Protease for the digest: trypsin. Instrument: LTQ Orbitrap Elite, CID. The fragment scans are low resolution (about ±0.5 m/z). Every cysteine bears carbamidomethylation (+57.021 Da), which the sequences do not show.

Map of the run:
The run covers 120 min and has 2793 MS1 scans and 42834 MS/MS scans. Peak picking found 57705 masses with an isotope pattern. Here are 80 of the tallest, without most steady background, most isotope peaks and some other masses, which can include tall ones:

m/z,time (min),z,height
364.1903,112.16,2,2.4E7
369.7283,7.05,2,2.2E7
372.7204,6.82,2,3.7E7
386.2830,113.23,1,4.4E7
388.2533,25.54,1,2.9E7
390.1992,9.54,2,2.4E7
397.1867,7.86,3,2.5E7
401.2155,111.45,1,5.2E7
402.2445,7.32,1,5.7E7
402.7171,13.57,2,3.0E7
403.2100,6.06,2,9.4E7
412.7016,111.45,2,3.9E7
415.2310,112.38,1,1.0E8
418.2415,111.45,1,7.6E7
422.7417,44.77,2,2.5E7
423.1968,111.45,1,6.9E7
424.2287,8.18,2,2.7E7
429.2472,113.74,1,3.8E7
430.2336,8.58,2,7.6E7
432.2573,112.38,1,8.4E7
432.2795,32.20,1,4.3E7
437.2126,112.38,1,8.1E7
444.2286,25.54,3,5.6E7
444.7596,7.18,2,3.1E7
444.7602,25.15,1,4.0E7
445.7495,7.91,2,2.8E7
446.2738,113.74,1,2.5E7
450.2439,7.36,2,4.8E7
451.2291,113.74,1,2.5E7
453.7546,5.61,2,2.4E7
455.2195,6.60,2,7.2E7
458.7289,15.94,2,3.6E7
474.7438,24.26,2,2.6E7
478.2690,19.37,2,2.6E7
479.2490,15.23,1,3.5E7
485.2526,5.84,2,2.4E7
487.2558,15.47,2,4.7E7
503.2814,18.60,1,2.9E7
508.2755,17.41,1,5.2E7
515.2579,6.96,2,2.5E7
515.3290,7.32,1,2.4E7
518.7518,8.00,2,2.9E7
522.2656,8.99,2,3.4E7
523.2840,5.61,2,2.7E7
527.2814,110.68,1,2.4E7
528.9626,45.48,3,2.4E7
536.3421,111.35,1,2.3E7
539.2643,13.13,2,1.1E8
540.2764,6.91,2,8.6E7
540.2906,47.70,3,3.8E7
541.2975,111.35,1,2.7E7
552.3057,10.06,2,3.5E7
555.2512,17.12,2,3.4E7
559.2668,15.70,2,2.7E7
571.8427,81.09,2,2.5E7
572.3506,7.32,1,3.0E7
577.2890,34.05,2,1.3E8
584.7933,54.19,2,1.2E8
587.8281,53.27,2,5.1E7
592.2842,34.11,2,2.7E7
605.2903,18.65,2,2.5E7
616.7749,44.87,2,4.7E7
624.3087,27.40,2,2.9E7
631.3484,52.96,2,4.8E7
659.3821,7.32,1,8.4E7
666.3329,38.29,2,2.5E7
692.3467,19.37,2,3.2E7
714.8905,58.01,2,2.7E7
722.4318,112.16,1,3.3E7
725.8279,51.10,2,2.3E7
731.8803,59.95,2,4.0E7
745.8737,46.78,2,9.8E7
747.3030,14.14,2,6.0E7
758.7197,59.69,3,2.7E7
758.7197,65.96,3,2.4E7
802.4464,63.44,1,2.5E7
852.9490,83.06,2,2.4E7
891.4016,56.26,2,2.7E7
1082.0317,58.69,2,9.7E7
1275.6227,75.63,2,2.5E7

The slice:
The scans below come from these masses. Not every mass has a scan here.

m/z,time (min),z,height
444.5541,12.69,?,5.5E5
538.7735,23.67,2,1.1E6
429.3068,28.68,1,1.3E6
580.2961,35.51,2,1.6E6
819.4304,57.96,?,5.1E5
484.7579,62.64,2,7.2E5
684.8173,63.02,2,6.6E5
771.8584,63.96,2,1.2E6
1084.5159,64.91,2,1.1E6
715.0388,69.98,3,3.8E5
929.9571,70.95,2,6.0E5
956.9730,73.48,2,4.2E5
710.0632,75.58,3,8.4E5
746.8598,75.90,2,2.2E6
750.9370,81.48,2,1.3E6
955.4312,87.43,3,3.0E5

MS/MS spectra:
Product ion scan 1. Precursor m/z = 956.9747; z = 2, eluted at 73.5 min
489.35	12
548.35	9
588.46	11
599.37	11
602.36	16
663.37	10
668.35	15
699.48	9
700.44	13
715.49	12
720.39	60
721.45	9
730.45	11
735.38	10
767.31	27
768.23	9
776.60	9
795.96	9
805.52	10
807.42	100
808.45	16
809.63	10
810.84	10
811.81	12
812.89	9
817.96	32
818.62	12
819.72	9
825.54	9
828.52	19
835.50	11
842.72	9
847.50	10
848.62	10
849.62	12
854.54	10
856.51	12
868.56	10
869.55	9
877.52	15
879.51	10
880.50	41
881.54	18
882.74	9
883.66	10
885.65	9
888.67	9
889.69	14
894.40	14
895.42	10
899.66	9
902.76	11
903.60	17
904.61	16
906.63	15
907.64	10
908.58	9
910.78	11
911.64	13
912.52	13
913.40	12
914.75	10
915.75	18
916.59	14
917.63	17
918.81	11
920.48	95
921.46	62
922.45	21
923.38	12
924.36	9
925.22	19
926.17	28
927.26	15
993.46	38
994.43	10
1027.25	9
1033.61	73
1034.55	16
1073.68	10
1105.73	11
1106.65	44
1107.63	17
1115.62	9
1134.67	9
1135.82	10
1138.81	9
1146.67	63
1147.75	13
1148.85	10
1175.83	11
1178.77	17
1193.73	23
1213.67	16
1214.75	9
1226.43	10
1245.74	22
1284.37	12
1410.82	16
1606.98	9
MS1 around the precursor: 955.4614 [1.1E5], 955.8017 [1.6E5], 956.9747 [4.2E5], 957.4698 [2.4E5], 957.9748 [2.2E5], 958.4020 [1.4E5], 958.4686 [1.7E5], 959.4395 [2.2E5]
Sequence: YDPQ[+0.9840]YVIILSGDQICK - 95%
Matched peaks: 548.35 -> y4; 663.37 -> y5; 668.35 -> b5; 720.39 -> y6; 721.45 -> y6 isotope; 767.31 -> b6; 768.23 -> b6 isotope; 807.42 -> y7; 808.45 -> y7 isotope; 817.96 -> y14^2; 880.50 -> b7; 881.54 -> b7 isotope; 920.48 -> y8; 921.46 -> y8 isotope; 993.46 -> b8; 994.43 -> b8 isotope; 1033.61 -> y9; 1034.55 -> y9 isotope; 1106.65 -> b9; 1107.63 -> b9 isotope; 1146.67 -> y10; 1147.75 -> y10 isotope; 1193.73 -> b10; 1245.74 -> y11

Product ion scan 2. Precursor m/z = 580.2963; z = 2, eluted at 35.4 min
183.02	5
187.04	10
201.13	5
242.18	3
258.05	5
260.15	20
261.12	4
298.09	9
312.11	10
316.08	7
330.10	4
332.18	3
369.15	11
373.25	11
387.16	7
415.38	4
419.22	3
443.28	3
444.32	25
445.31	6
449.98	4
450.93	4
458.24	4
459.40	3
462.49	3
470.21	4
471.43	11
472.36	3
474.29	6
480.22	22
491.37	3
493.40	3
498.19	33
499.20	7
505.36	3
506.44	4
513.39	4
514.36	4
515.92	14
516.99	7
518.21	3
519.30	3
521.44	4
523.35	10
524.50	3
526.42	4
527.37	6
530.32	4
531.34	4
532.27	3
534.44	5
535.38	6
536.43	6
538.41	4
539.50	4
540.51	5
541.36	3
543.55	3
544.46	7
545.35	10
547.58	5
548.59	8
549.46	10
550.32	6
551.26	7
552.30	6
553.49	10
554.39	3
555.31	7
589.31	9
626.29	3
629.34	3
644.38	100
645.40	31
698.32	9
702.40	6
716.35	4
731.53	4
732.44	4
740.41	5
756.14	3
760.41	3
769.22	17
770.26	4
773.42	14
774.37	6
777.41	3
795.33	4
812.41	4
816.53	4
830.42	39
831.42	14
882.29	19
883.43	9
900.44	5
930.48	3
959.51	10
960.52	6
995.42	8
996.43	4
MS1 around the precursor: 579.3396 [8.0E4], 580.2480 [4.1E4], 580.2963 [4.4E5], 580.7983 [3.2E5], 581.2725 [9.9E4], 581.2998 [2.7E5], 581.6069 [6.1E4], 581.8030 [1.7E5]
Sequence: EAEGEAEAILK - 99%
Matched peaks: 183.02 -> b2-H2O; 201.13 -> b2; 242.18 -> y2-H2O; 260.15 -> y2; 312.11 -> b3-H2O; 330.10 -> b3; 369.15 -> b4-H2O; 373.25 -> y3; 387.16 -> b4; 444.32 -> y4; 445.31 -> y4 isotope; 471.43 -> y9-H2O^2; 480.22 -> y9^2; 498.19 -> b5-H2O; 499.20 -> b5-H2O isotope; 515.92 -> y10^2; 555.31 -> y5-H2O; 644.38 -> y6; 645.40 -> y6 isotope; 698.32 -> b7-H2O; 716.35 -> b7; 769.22 -> b8-H2O; 770.26 -> b8-H2O isotope; 773.42 -> y7; 774.37 -> y7 isotope; 812.41 -> y8-H2O; 830.42 -> y8; 831.42 -> y8 isotope; 882.29 -> b9-H2O; 883.43 -> b9-H2O isotope; 900.44 -> b9; 959.51 -> y9; 960.52 -> y9 isotope; 995.42 -> b10-H2O; 996.43 -> b10-H2O isotope

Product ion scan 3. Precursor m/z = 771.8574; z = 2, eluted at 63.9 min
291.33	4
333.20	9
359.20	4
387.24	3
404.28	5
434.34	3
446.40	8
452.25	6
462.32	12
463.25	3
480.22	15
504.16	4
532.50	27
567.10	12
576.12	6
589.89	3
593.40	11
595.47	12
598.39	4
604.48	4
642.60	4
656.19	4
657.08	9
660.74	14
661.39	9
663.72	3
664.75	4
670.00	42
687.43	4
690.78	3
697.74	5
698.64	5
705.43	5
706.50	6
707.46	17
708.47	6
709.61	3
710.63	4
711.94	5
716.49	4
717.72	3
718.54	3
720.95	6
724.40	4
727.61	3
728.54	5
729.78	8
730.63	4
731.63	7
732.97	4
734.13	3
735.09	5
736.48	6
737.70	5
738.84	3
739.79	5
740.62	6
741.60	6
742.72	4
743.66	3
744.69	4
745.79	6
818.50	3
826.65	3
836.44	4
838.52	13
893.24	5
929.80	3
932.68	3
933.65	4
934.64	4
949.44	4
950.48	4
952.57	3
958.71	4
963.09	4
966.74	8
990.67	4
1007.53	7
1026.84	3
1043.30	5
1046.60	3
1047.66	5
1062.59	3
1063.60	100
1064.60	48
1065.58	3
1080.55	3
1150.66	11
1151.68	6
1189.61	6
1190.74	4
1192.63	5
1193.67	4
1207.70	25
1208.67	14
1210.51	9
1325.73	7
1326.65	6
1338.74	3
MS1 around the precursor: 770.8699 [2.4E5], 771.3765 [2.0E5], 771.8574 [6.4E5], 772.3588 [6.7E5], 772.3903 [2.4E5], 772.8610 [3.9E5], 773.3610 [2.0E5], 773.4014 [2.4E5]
Sequence: GFMGSPQMNFLDAK - 99%
Matched peaks: 333.20 -> y3; 446.40 -> y4; 452.25 -> a5; 462.32 -> b5-H2O; 480.22 -> b5; 532.50 -> y9^2; 567.10 -> y10-H2O^2; 593.40 -> y5; 595.47 -> y11-H2O^2; 670.00 -> y12^2; 687.43 -> b7-H2O; 705.43 -> b7; 707.46 -> y6; 708.47 -> y6 isotope; 818.50 -> b8-H2O; 836.44 -> b8; 838.52 -> y7; 950.48 -> b9; 1046.60 -> y9-NH3; 1063.60 -> y9; 1064.60 -> y9 isotope; 1080.55 -> b10-NH3; 1150.66 -> y10; 1151.68 -> y10 isotope; 1189.61 -> y11-H2O; 1190.74 -> y11-H2O isotope; 1192.63 -> b11-H2O; 1207.70 -> y11; 1208.67 -> y11 isotope; 1210.51 -> b11; 1325.73 -> b12; 1326.65 -> b12 isotope; 1338.74 -> y12

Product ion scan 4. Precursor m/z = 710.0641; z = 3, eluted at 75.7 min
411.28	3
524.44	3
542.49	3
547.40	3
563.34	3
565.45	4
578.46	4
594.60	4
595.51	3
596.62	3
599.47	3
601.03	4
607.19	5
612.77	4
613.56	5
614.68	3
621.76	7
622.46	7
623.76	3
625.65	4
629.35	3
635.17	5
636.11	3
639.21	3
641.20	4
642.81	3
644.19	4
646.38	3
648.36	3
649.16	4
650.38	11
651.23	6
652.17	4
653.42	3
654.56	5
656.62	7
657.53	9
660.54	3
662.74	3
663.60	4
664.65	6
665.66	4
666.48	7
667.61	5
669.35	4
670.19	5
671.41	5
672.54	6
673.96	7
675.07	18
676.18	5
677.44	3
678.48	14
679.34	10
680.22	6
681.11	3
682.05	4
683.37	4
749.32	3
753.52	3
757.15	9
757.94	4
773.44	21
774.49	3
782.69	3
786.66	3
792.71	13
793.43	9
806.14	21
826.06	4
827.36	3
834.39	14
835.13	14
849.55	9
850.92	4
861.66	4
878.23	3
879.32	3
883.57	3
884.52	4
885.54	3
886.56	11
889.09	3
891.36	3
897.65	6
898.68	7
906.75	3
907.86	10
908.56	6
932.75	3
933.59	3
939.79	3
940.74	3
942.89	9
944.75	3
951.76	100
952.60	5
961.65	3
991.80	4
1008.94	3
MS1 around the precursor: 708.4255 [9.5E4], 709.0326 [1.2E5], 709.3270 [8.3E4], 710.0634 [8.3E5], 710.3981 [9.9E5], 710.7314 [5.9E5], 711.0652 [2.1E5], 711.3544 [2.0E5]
Sequence: IISFGPRPLNFLACNAPIK - 99%
Matched peaks: 678.48 -> b12^2; 773.44 -> y7; 774.49 -> y7 isotope; 806.14 -> y14^2; 834.39 -> y15^2; 886.56 -> y8 or b16^2; 907.86 -> y16^2; 951.76 -> y17^2

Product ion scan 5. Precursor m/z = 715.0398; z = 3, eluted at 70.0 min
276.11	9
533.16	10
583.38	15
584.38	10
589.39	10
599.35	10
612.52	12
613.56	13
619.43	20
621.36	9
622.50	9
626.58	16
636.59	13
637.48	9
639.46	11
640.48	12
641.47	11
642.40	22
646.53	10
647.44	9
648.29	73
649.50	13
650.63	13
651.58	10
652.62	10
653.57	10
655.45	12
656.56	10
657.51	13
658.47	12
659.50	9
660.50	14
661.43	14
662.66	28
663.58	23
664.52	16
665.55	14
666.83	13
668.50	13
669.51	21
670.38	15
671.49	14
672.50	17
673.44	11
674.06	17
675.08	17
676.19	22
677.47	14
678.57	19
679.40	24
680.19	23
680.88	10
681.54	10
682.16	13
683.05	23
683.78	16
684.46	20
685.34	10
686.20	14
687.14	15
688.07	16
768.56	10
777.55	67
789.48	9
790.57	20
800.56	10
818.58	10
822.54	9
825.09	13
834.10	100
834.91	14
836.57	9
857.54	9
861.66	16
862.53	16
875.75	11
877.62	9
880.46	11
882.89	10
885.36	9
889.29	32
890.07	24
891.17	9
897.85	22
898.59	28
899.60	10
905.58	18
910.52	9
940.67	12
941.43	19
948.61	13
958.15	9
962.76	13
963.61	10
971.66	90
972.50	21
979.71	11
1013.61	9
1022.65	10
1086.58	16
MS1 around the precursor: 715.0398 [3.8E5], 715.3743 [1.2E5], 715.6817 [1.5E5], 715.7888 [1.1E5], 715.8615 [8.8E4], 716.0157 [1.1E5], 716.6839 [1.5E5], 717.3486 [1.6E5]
Sequence: VTFQLNDTHPTVAVAELMR selected as M+1 - 99%
Matched peaks: 589.39 -> b5; 612.52 -> y11^2; 648.29 -> y17^3; 677.47 -> b12^2; 777.55 -> y14^2; 789.48 -> y7; 834.10 -> y15^2; 862.53 -> b16^2; 971.66 -> y17^2; 1086.58 -> y10

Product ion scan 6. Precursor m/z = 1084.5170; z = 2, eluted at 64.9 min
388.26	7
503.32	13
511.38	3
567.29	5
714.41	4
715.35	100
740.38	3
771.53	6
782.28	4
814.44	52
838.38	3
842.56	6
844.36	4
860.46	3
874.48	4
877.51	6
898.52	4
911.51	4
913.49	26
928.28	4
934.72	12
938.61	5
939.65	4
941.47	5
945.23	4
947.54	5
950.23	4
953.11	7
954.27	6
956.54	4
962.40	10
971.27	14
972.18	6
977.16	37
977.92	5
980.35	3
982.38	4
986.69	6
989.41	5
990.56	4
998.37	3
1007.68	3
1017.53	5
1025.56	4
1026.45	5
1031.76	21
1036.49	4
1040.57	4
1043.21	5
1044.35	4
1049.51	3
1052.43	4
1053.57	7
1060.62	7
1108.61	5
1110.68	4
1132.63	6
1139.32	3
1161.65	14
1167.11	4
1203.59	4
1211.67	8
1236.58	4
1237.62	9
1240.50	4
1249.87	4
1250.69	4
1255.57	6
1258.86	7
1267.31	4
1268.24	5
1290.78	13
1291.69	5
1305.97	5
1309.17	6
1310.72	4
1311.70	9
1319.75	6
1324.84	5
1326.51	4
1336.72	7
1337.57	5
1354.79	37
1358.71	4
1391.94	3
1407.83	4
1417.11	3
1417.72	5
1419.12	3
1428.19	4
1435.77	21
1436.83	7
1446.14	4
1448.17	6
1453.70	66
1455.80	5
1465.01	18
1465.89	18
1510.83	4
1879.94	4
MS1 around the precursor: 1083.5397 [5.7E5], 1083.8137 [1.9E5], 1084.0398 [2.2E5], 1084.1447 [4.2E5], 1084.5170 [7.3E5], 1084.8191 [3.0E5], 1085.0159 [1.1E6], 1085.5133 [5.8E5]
Sequence: NLATEEGYETFVVPDDVGGR - 90%
Matched peaks: 388.26 -> y4; 503.32 -> y5; 511.38 -> b5-H2O; 715.35 -> y7 or b7; 814.44 -> y8; 860.46 -> b8-H2O; 913.49 -> y9; 971.27 -> y18^2; 989.41 -> b9-H2O; 1060.62 -> y10; 1108.61 -> b10; 1161.65 -> y11; 1237.62 -> b11-H2O; 1255.57 -> b11; 1290.78 -> y12; 1291.69 -> y12 isotope; 1336.72 -> b12-H2O; 1354.79 -> b12; 1435.77 -> b13-H2O or y13-H2O; 1453.70 -> y13; 1510.83 -> y14; 1879.94 -> b17

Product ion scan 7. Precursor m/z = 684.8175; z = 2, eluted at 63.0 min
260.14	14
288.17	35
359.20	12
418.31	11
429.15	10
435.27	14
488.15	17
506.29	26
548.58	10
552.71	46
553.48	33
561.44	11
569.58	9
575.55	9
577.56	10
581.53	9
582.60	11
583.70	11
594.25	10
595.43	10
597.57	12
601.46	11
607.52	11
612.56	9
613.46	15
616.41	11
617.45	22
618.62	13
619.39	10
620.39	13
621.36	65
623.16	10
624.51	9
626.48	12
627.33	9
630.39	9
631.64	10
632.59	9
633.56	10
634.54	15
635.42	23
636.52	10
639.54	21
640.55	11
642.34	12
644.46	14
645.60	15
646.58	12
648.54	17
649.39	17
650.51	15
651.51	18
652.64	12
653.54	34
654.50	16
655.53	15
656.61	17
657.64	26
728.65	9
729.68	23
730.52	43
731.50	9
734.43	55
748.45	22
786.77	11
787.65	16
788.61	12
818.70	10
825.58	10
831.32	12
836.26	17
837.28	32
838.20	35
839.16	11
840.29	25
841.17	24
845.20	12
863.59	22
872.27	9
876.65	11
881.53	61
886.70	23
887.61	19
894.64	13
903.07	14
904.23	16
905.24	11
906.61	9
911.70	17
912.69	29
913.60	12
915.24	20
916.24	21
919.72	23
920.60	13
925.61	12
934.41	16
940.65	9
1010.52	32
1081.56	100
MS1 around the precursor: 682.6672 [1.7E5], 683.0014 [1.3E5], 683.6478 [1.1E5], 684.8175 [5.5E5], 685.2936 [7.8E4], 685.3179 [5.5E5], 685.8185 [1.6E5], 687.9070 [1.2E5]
Sequence: TWFDAELACQK - 99%
Matched peaks: 260.14 -> a2; 288.17 -> b2; 435.27 -> y3 or b3; 506.29 -> y4; 619.39 -> y5; 621.36 -> b5; 748.45 -> y6; 934.41 -> y8 or b8; 1081.56 -> y9

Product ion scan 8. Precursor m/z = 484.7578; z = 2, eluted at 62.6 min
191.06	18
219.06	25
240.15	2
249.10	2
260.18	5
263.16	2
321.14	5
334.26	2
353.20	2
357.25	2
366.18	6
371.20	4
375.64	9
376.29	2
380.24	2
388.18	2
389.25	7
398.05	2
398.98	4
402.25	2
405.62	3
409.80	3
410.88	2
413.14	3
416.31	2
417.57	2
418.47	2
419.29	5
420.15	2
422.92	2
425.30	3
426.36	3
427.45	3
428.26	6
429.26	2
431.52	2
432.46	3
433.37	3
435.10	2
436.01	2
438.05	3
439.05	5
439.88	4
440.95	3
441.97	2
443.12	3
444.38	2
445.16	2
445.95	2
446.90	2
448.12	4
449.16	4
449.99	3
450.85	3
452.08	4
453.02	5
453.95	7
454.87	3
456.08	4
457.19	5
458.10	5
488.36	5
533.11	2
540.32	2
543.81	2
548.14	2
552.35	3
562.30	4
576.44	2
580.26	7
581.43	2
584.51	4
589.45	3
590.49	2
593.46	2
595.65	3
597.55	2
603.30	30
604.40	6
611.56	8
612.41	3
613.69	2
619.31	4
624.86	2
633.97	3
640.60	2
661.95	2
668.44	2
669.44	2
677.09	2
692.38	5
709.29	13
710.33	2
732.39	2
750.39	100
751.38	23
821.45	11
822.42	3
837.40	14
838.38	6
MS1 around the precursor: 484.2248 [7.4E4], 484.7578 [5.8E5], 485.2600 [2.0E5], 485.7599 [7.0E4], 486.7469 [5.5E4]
Sequence: FAFEVDKI - 99%
Matched peaks: 191.06 -> a2; 219.06 -> b2; 260.18 -> y2; 366.18 -> b3; 375.64 -> y6^2; 603.30 -> y5; 604.40 -> y5 isotope; 709.29 -> b6; 710.33 -> b6 isotope; 732.39 -> y6-H2O; 750.39 -> y6; 751.38 -> y6 isotope; 821.45 -> y7; 822.42 -> y7 isotope; 837.40 -> b7; 838.38 -> b7 isotope

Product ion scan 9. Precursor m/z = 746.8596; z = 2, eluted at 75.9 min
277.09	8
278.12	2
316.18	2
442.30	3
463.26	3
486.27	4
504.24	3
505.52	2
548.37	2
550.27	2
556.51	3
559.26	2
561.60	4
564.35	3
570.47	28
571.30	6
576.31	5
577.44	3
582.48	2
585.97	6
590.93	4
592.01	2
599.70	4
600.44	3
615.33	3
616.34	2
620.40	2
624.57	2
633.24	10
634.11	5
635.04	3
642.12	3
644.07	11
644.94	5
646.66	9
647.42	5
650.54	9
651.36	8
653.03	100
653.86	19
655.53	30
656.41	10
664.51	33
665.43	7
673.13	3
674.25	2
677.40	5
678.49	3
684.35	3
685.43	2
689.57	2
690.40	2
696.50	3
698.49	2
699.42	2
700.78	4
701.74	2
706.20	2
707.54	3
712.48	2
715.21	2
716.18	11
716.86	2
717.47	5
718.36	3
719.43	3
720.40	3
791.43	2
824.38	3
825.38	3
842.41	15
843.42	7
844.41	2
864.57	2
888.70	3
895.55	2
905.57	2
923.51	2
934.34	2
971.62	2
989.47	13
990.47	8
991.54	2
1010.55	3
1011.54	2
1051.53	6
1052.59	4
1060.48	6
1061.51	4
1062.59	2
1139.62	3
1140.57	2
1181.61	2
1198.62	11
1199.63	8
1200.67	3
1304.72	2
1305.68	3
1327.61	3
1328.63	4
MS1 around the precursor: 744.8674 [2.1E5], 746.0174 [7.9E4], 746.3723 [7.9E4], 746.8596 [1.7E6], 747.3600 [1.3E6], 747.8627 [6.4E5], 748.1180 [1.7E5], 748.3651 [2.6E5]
Sequence: TSPFAFTGNKFEF - 99%
Matched peaks: 277.09 -> y2-H2O; 442.30 -> y3; 486.27 -> b5-H2O; 504.24 -> b5; 570.47 -> y4; 571.30 -> y4 isotope; 633.24 -> b6-H2O; 634.11 -> b6-H2O isotope; 644.07 -> y11-H2O^2; 651.36 -> b6; 653.03 -> y11^2; 664.51 -> b12^2; 684.35 -> y5; 791.43 -> b8-H2O; 824.38 -> y7-H2O; 842.41 -> y7; 843.42 -> y7 isotope; 989.47 -> y8; 990.47 -> y8 isotope; 1051.53 -> b10; 1052.59 -> b10 isotope; 1060.48 -> y9; 1061.51 -> y9 isotope; 1181.61 -> b11-NH3; 1198.62 -> b11; 1199.63 -> b11 isotope; 1304.72 -> y11; 1327.61 -> b12

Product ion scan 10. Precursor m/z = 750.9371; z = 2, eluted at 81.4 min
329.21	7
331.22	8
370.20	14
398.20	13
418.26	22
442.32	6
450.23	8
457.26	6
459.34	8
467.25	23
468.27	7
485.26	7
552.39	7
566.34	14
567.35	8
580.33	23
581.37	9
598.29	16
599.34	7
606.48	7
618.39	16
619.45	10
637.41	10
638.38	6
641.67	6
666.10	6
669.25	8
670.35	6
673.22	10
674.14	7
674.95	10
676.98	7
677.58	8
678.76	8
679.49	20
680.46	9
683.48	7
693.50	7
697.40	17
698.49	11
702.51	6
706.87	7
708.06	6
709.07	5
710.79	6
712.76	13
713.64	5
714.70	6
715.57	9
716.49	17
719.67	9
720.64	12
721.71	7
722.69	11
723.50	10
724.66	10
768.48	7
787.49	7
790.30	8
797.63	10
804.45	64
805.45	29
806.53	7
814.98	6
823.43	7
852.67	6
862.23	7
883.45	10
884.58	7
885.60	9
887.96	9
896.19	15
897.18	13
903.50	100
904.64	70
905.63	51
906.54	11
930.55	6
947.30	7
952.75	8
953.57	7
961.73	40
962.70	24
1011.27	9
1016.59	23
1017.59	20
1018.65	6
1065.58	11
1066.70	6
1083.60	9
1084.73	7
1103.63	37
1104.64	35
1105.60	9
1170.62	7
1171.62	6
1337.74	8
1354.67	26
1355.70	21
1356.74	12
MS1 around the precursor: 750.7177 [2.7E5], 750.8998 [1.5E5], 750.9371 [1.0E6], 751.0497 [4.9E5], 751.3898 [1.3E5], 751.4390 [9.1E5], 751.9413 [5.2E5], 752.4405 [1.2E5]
Sequence: GVAGLSIVADSLSAIK - 99%
Matched peaks: 331.22 -> y3; 370.20 -> a5; 398.20 -> b5; 418.26 -> y4; 457.26 -> a6; 467.25 -> b6-H2O; 485.26 -> b6; 552.39 -> y11^2; 580.33 -> b7-H2O; 581.37 -> b7-H2O isotope; 598.29 -> b7; 599.34 -> b7 isotope; 618.39 -> y6; 637.41 -> y13^2; 679.49 -> b8-H2O; 680.46 -> b8-H2O isotope; 697.40 -> b8; 722.69 -> y15^2; 768.48 -> b9; 787.49 -> y8-NH3; 804.45 -> y8; 805.45 -> y8 isotope; 883.45 -> b10; 903.50 -> y9; 904.64 -> y9 isotope; 1016.59 -> y10; 1065.58 -> b12-H2O; 1066.70 -> b12-H2O isotope; 1083.60 -> b12; 1084.73 -> b12 isotope; 1103.63 -> y11; 1170.62 -> b13; 1354.67 -> b15; 1355.70 -> b15 isotope

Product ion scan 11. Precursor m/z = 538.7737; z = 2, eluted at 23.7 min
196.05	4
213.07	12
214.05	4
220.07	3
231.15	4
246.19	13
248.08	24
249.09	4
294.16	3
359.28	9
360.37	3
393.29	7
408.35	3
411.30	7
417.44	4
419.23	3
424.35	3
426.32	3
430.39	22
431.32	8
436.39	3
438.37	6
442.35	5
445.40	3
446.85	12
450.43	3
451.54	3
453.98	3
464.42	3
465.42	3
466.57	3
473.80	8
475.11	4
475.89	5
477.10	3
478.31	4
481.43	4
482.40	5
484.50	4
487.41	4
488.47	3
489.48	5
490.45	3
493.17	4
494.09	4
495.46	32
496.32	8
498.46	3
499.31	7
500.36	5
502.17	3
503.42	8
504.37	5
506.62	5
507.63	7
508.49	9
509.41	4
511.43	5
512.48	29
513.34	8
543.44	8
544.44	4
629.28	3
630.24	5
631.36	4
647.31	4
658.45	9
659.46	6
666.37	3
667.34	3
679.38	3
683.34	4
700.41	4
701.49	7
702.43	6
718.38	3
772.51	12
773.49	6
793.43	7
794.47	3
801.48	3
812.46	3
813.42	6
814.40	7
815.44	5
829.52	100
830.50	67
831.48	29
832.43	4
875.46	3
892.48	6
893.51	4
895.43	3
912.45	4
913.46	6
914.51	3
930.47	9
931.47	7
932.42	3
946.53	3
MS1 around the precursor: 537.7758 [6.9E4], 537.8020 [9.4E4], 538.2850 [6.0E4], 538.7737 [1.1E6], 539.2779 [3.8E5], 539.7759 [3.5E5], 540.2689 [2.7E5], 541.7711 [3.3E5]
Sequence: SCGNDIALVK - 99%
Matched peaks: 220.07 -> a2; 246.19 -> y2; 248.08 -> b2; 359.28 -> y3; 360.37 -> y3 isotope; 419.23 -> b4; 430.39 -> y4; 431.32 -> y4 isotope; 495.46 -> y9^2; 543.44 -> y5; 629.28 -> b6-H2O; 630.24 -> b6-NH3; 647.31 -> b6; 658.45 -> y6; 718.38 -> b7; 772.51 -> y7; 773.49 -> y7 isotope; 812.46 -> y8-NH3; 813.42 -> b8-H2O; 814.40 -> b8-NH3; 829.52 -> y8; 830.50 -> y8 isotope; 912.45 -> b9-H2O; 913.46 -> b9-NH3; 914.51 -> b9-NH3 isotope; 930.47 -> b9; 931.47 -> b9 isotope

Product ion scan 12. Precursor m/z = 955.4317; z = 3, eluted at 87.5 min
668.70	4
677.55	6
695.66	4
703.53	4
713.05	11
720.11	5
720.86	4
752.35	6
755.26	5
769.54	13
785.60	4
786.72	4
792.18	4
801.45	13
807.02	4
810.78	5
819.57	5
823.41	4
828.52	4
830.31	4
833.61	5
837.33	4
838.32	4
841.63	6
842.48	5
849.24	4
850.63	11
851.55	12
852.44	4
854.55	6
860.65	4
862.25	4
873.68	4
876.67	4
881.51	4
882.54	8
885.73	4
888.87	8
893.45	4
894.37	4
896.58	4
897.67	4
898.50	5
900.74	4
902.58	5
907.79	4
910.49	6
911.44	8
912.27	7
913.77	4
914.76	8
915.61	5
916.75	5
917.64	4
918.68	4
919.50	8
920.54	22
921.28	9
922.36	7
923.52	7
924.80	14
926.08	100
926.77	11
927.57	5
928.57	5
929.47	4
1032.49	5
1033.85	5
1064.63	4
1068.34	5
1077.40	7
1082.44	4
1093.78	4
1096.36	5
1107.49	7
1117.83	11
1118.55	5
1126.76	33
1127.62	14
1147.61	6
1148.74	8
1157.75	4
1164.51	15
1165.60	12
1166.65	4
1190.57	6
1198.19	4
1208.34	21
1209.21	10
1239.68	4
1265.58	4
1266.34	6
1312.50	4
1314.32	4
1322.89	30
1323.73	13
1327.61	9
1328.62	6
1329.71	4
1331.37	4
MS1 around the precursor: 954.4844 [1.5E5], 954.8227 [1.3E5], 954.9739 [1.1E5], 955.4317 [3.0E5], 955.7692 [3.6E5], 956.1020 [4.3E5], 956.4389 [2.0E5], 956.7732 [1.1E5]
Sequence: DRDIAMVFQNYALYPHMSVYDNMA - 99%
Matched peaks: 713.05 -> b12^2; 769.54 -> b13^2; 801.45 -> b7; 920.54 -> a8; 926.08 -> b23^3; 1117.83 -> b19-H2O^2; 1126.76 -> b19^2; 1164.51 -> y10; 1165.60 -> y10 isotope; 1190.57 -> b10; 1208.34 -> b20^2; 1322.89 -> b22^2; 1327.61 -> y11; 1328.62 -> y11 isotope

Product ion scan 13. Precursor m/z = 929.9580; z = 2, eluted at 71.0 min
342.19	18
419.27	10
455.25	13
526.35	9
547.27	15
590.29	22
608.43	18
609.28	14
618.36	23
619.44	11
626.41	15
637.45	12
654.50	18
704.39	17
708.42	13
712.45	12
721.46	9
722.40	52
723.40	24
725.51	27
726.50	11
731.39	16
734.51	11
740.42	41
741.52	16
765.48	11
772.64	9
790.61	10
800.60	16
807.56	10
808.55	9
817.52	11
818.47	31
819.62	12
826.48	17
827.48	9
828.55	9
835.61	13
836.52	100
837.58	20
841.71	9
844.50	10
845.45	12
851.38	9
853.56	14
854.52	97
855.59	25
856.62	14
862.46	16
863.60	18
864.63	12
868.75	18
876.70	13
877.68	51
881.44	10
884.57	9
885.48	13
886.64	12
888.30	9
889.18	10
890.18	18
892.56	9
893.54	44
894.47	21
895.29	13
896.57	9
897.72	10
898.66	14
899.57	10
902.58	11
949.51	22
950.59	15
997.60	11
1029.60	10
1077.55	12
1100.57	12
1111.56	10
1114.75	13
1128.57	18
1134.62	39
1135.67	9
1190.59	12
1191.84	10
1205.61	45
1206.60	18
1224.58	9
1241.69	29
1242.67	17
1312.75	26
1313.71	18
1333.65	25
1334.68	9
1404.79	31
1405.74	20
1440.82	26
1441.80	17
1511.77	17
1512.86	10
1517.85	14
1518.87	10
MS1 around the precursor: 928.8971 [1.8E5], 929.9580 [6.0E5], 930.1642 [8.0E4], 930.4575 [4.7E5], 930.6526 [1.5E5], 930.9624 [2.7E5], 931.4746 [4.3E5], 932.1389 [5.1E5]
Sequence: NNILAQAGQSMLAQANQS - 99%
Matched peaks: 342.19 -> b3; 419.27 -> y4; 455.25 -> b4; 526.35 -> b5; 547.27 -> y5; 618.36 -> y6; 619.44 -> y6 isotope; 626.41 -> a6; 637.45 -> b6-NH3; 654.50 -> b6; 708.42 -> b7-NH3; 725.51 -> b7; 726.50 -> b7 isotope; 731.39 -> y7; 765.48 -> b8-NH3; 844.50 -> y8-H2O; 845.45 -> y8-NH3; 862.46 -> y8; 892.56 -> b9-H2O; 893.54 -> b9-NH3; 894.47 -> b9-NH3 isotope; 949.51 -> y9; 950.59 -> y9 isotope; 997.60 -> b10; 1077.55 -> y10; 1111.56 -> b11-NH3; 1128.57 -> b11; 1134.62 -> y11; 1135.67 -> y11 isotope; 1205.61 -> y12; 1206.60 -> y12 isotope; 1241.69 -> b12; 1242.67 -> b12 isotope; 1312.75 -> b13; 1313.71 -> b13 isotope; 1333.65 -> y13; 1334.68 -> y13 isotope; 1404.79 -> y14; 1405.74 -> y14 isotope; 1440.82 -> b14; 1441.80 -> b14 isotope; 1511.77 -> b15; 1512.86 -> b15 isotope; 1517.85 -> y15; 1518.87 -> y15 isotope

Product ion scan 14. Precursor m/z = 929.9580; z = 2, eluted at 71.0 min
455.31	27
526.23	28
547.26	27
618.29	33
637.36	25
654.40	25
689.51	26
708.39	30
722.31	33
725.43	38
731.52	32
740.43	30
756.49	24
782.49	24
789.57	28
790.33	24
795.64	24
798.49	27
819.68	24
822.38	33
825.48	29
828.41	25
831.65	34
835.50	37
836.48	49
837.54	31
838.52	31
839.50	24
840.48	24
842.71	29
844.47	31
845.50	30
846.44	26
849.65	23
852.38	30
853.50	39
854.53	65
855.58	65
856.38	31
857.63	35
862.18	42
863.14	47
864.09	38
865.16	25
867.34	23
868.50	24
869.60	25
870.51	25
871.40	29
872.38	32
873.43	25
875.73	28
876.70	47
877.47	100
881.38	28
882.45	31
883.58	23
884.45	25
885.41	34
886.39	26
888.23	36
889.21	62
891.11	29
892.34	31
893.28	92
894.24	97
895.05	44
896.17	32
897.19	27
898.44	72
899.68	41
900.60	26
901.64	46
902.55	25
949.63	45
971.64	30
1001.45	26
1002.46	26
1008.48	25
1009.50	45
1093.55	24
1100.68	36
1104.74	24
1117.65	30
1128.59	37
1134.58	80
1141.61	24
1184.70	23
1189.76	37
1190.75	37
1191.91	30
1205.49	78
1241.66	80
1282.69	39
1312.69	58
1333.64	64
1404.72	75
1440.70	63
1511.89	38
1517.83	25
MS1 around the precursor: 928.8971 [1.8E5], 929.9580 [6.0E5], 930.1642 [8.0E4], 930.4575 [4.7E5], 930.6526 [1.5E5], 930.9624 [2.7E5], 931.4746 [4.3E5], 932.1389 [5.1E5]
Same precursor as scan 13 and at about the same time. The peaks in common include that scan's y6, y7, y9, y11, y12, y13, y14 and y15.
Sequence: NNILAQAGQSMLAQANQS - 99%
Matched peaks: 455.31 -> b4; 526.23 -> b5; 547.26 -> y5; 618.29 -> y6; 637.36 -> b6-NH3; 654.40 -> b6; 708.39 -> b7-NH3; 725.43 -> b7; 731.52 -> y7; 782.49 -> b8; 949.63 -> y9; 1128.59 -> b11; 1134.58 -> y11; 1205.49 -> y12; 1241.66 -> b12; 1312.69 -> b13; 1333.64 -> y13; 1404.72 -> y14; 1440.70 -> b14; 1517.83 -> y15

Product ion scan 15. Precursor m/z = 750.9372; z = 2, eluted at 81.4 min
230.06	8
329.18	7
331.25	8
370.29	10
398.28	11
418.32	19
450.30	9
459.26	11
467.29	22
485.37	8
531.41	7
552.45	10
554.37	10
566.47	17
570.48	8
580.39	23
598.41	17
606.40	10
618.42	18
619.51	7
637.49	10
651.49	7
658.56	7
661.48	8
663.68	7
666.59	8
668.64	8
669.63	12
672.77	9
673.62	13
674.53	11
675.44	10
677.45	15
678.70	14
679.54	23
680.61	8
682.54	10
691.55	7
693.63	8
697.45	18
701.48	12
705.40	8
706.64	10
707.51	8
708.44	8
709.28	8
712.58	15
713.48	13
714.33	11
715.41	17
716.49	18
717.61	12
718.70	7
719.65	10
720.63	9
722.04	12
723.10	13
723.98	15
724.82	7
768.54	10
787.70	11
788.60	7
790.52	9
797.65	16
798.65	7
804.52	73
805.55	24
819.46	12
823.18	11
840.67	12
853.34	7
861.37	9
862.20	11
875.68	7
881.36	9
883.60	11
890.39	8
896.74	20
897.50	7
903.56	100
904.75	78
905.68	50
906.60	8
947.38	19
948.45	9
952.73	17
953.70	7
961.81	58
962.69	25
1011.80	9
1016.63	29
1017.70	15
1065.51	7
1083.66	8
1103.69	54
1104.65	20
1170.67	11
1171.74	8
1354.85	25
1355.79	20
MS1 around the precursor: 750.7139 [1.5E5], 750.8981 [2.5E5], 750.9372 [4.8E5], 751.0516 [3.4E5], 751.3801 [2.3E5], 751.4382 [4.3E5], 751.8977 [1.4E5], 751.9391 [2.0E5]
The same precursor as scan 10 and at about the same time. Shared peaks include scan 10's y4, y6, y8, y9, y10, y11, y11^2 and y13^2.
Sequence: GVAGLSIVADSLSAIK - 99%
Matched peaks: 331.25 -> y3; 370.29 -> a5; 398.28 -> b5; 418.32 -> y4; 467.29 -> b6-H2O; 485.37 -> b6; 531.41 -> y5; 552.45 -> y11^2; 570.48 -> a7; 580.39 -> b7-H2O; 598.41 -> b7; 618.42 -> y6; 619.51 -> y6 isotope; 637.49 -> y13^2; 679.54 -> b8-H2O; 680.61 -> b8-H2O isotope; 697.45 -> b8; 715.41 -> y7-H2O; 768.54 -> b9; 804.52 -> y8; 805.55 -> y8 isotope; 883.60 -> b10; 903.56 -> y9; 1016.63 -> y10; 1017.70 -> y10 isotope; 1065.51 -> b12-H2O; 1083.66 -> b12; 1103.69 -> y11; 1104.65 -> y11 isotope; 1170.67 -> b13; 1171.74 -> b13 isotope; 1354.85 -> b15; 1355.79 -> b15 isotope

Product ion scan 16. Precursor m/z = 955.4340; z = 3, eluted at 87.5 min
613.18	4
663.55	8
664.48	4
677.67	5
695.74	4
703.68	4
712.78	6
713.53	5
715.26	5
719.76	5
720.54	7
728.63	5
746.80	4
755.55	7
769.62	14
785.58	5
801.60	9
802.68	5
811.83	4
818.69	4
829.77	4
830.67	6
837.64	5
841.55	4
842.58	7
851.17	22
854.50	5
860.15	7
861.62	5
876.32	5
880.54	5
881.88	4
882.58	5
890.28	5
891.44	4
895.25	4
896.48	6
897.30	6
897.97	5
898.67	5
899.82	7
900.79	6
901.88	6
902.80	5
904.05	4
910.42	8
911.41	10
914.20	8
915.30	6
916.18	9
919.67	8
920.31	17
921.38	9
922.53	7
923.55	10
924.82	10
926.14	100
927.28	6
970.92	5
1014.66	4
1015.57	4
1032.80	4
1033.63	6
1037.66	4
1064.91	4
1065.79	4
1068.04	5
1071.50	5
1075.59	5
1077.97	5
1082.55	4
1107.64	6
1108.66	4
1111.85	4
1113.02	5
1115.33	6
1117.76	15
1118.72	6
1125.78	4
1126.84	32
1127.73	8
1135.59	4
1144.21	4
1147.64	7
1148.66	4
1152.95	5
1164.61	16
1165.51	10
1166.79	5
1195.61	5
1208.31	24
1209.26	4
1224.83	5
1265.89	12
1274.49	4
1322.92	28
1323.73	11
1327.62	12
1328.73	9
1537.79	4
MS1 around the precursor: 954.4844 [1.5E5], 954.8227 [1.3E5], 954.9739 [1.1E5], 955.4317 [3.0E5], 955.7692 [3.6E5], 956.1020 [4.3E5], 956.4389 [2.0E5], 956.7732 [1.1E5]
The same precursor as scan 12 and at about the same time. Shared peaks include that scan's b7, b13^2, b19^2, b20^2, b22^2, b23^3, y10 and y11.
Sequence: DRDIAMVFQNYALYPHMSVYDNMA - 99%
Matched peaks: 769.62 -> b13^2; 801.60 -> b7; 802.68 -> b7 isotope; 851.17 -> b14^2; 926.14 -> b23^3; 1117.76 -> b19-H2O^2; 1126.84 -> b19^2; 1164.61 -> y10; 1165.51 -> y10 isotope; 1208.31 -> b20^2; 1265.89 -> b21^2; 1322.92 -> b22^2; 1327.62 -> y11; 1328.73 -> y11 isotope; 1537.79 -> b13

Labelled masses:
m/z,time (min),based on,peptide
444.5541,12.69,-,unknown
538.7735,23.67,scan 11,SCGNDIALVK
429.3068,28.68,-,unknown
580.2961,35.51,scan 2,EAEGEAEAILK
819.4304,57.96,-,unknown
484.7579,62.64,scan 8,FAFEVDKI
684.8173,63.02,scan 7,TWFDAELACQK
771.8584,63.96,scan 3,GFMGSPQMNFLDAK
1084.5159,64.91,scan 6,NLATEEGYETFVVPDDVGGR
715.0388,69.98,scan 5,VTFQLNDTHPTVAVAELMR selected as M+1
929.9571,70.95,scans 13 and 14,NNILAQAGQSMLAQANQS
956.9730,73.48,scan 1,YDPQ[+0.9840]YVIILSGDQICK
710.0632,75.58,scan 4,IISFGPRPLNFLACNAPIK
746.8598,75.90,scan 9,TSPFAFTGNKFEF
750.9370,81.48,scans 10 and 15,GVAGLSIVADSLSAIK
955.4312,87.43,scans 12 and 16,DRDIAMVFQNYALYPHMSVYDNMA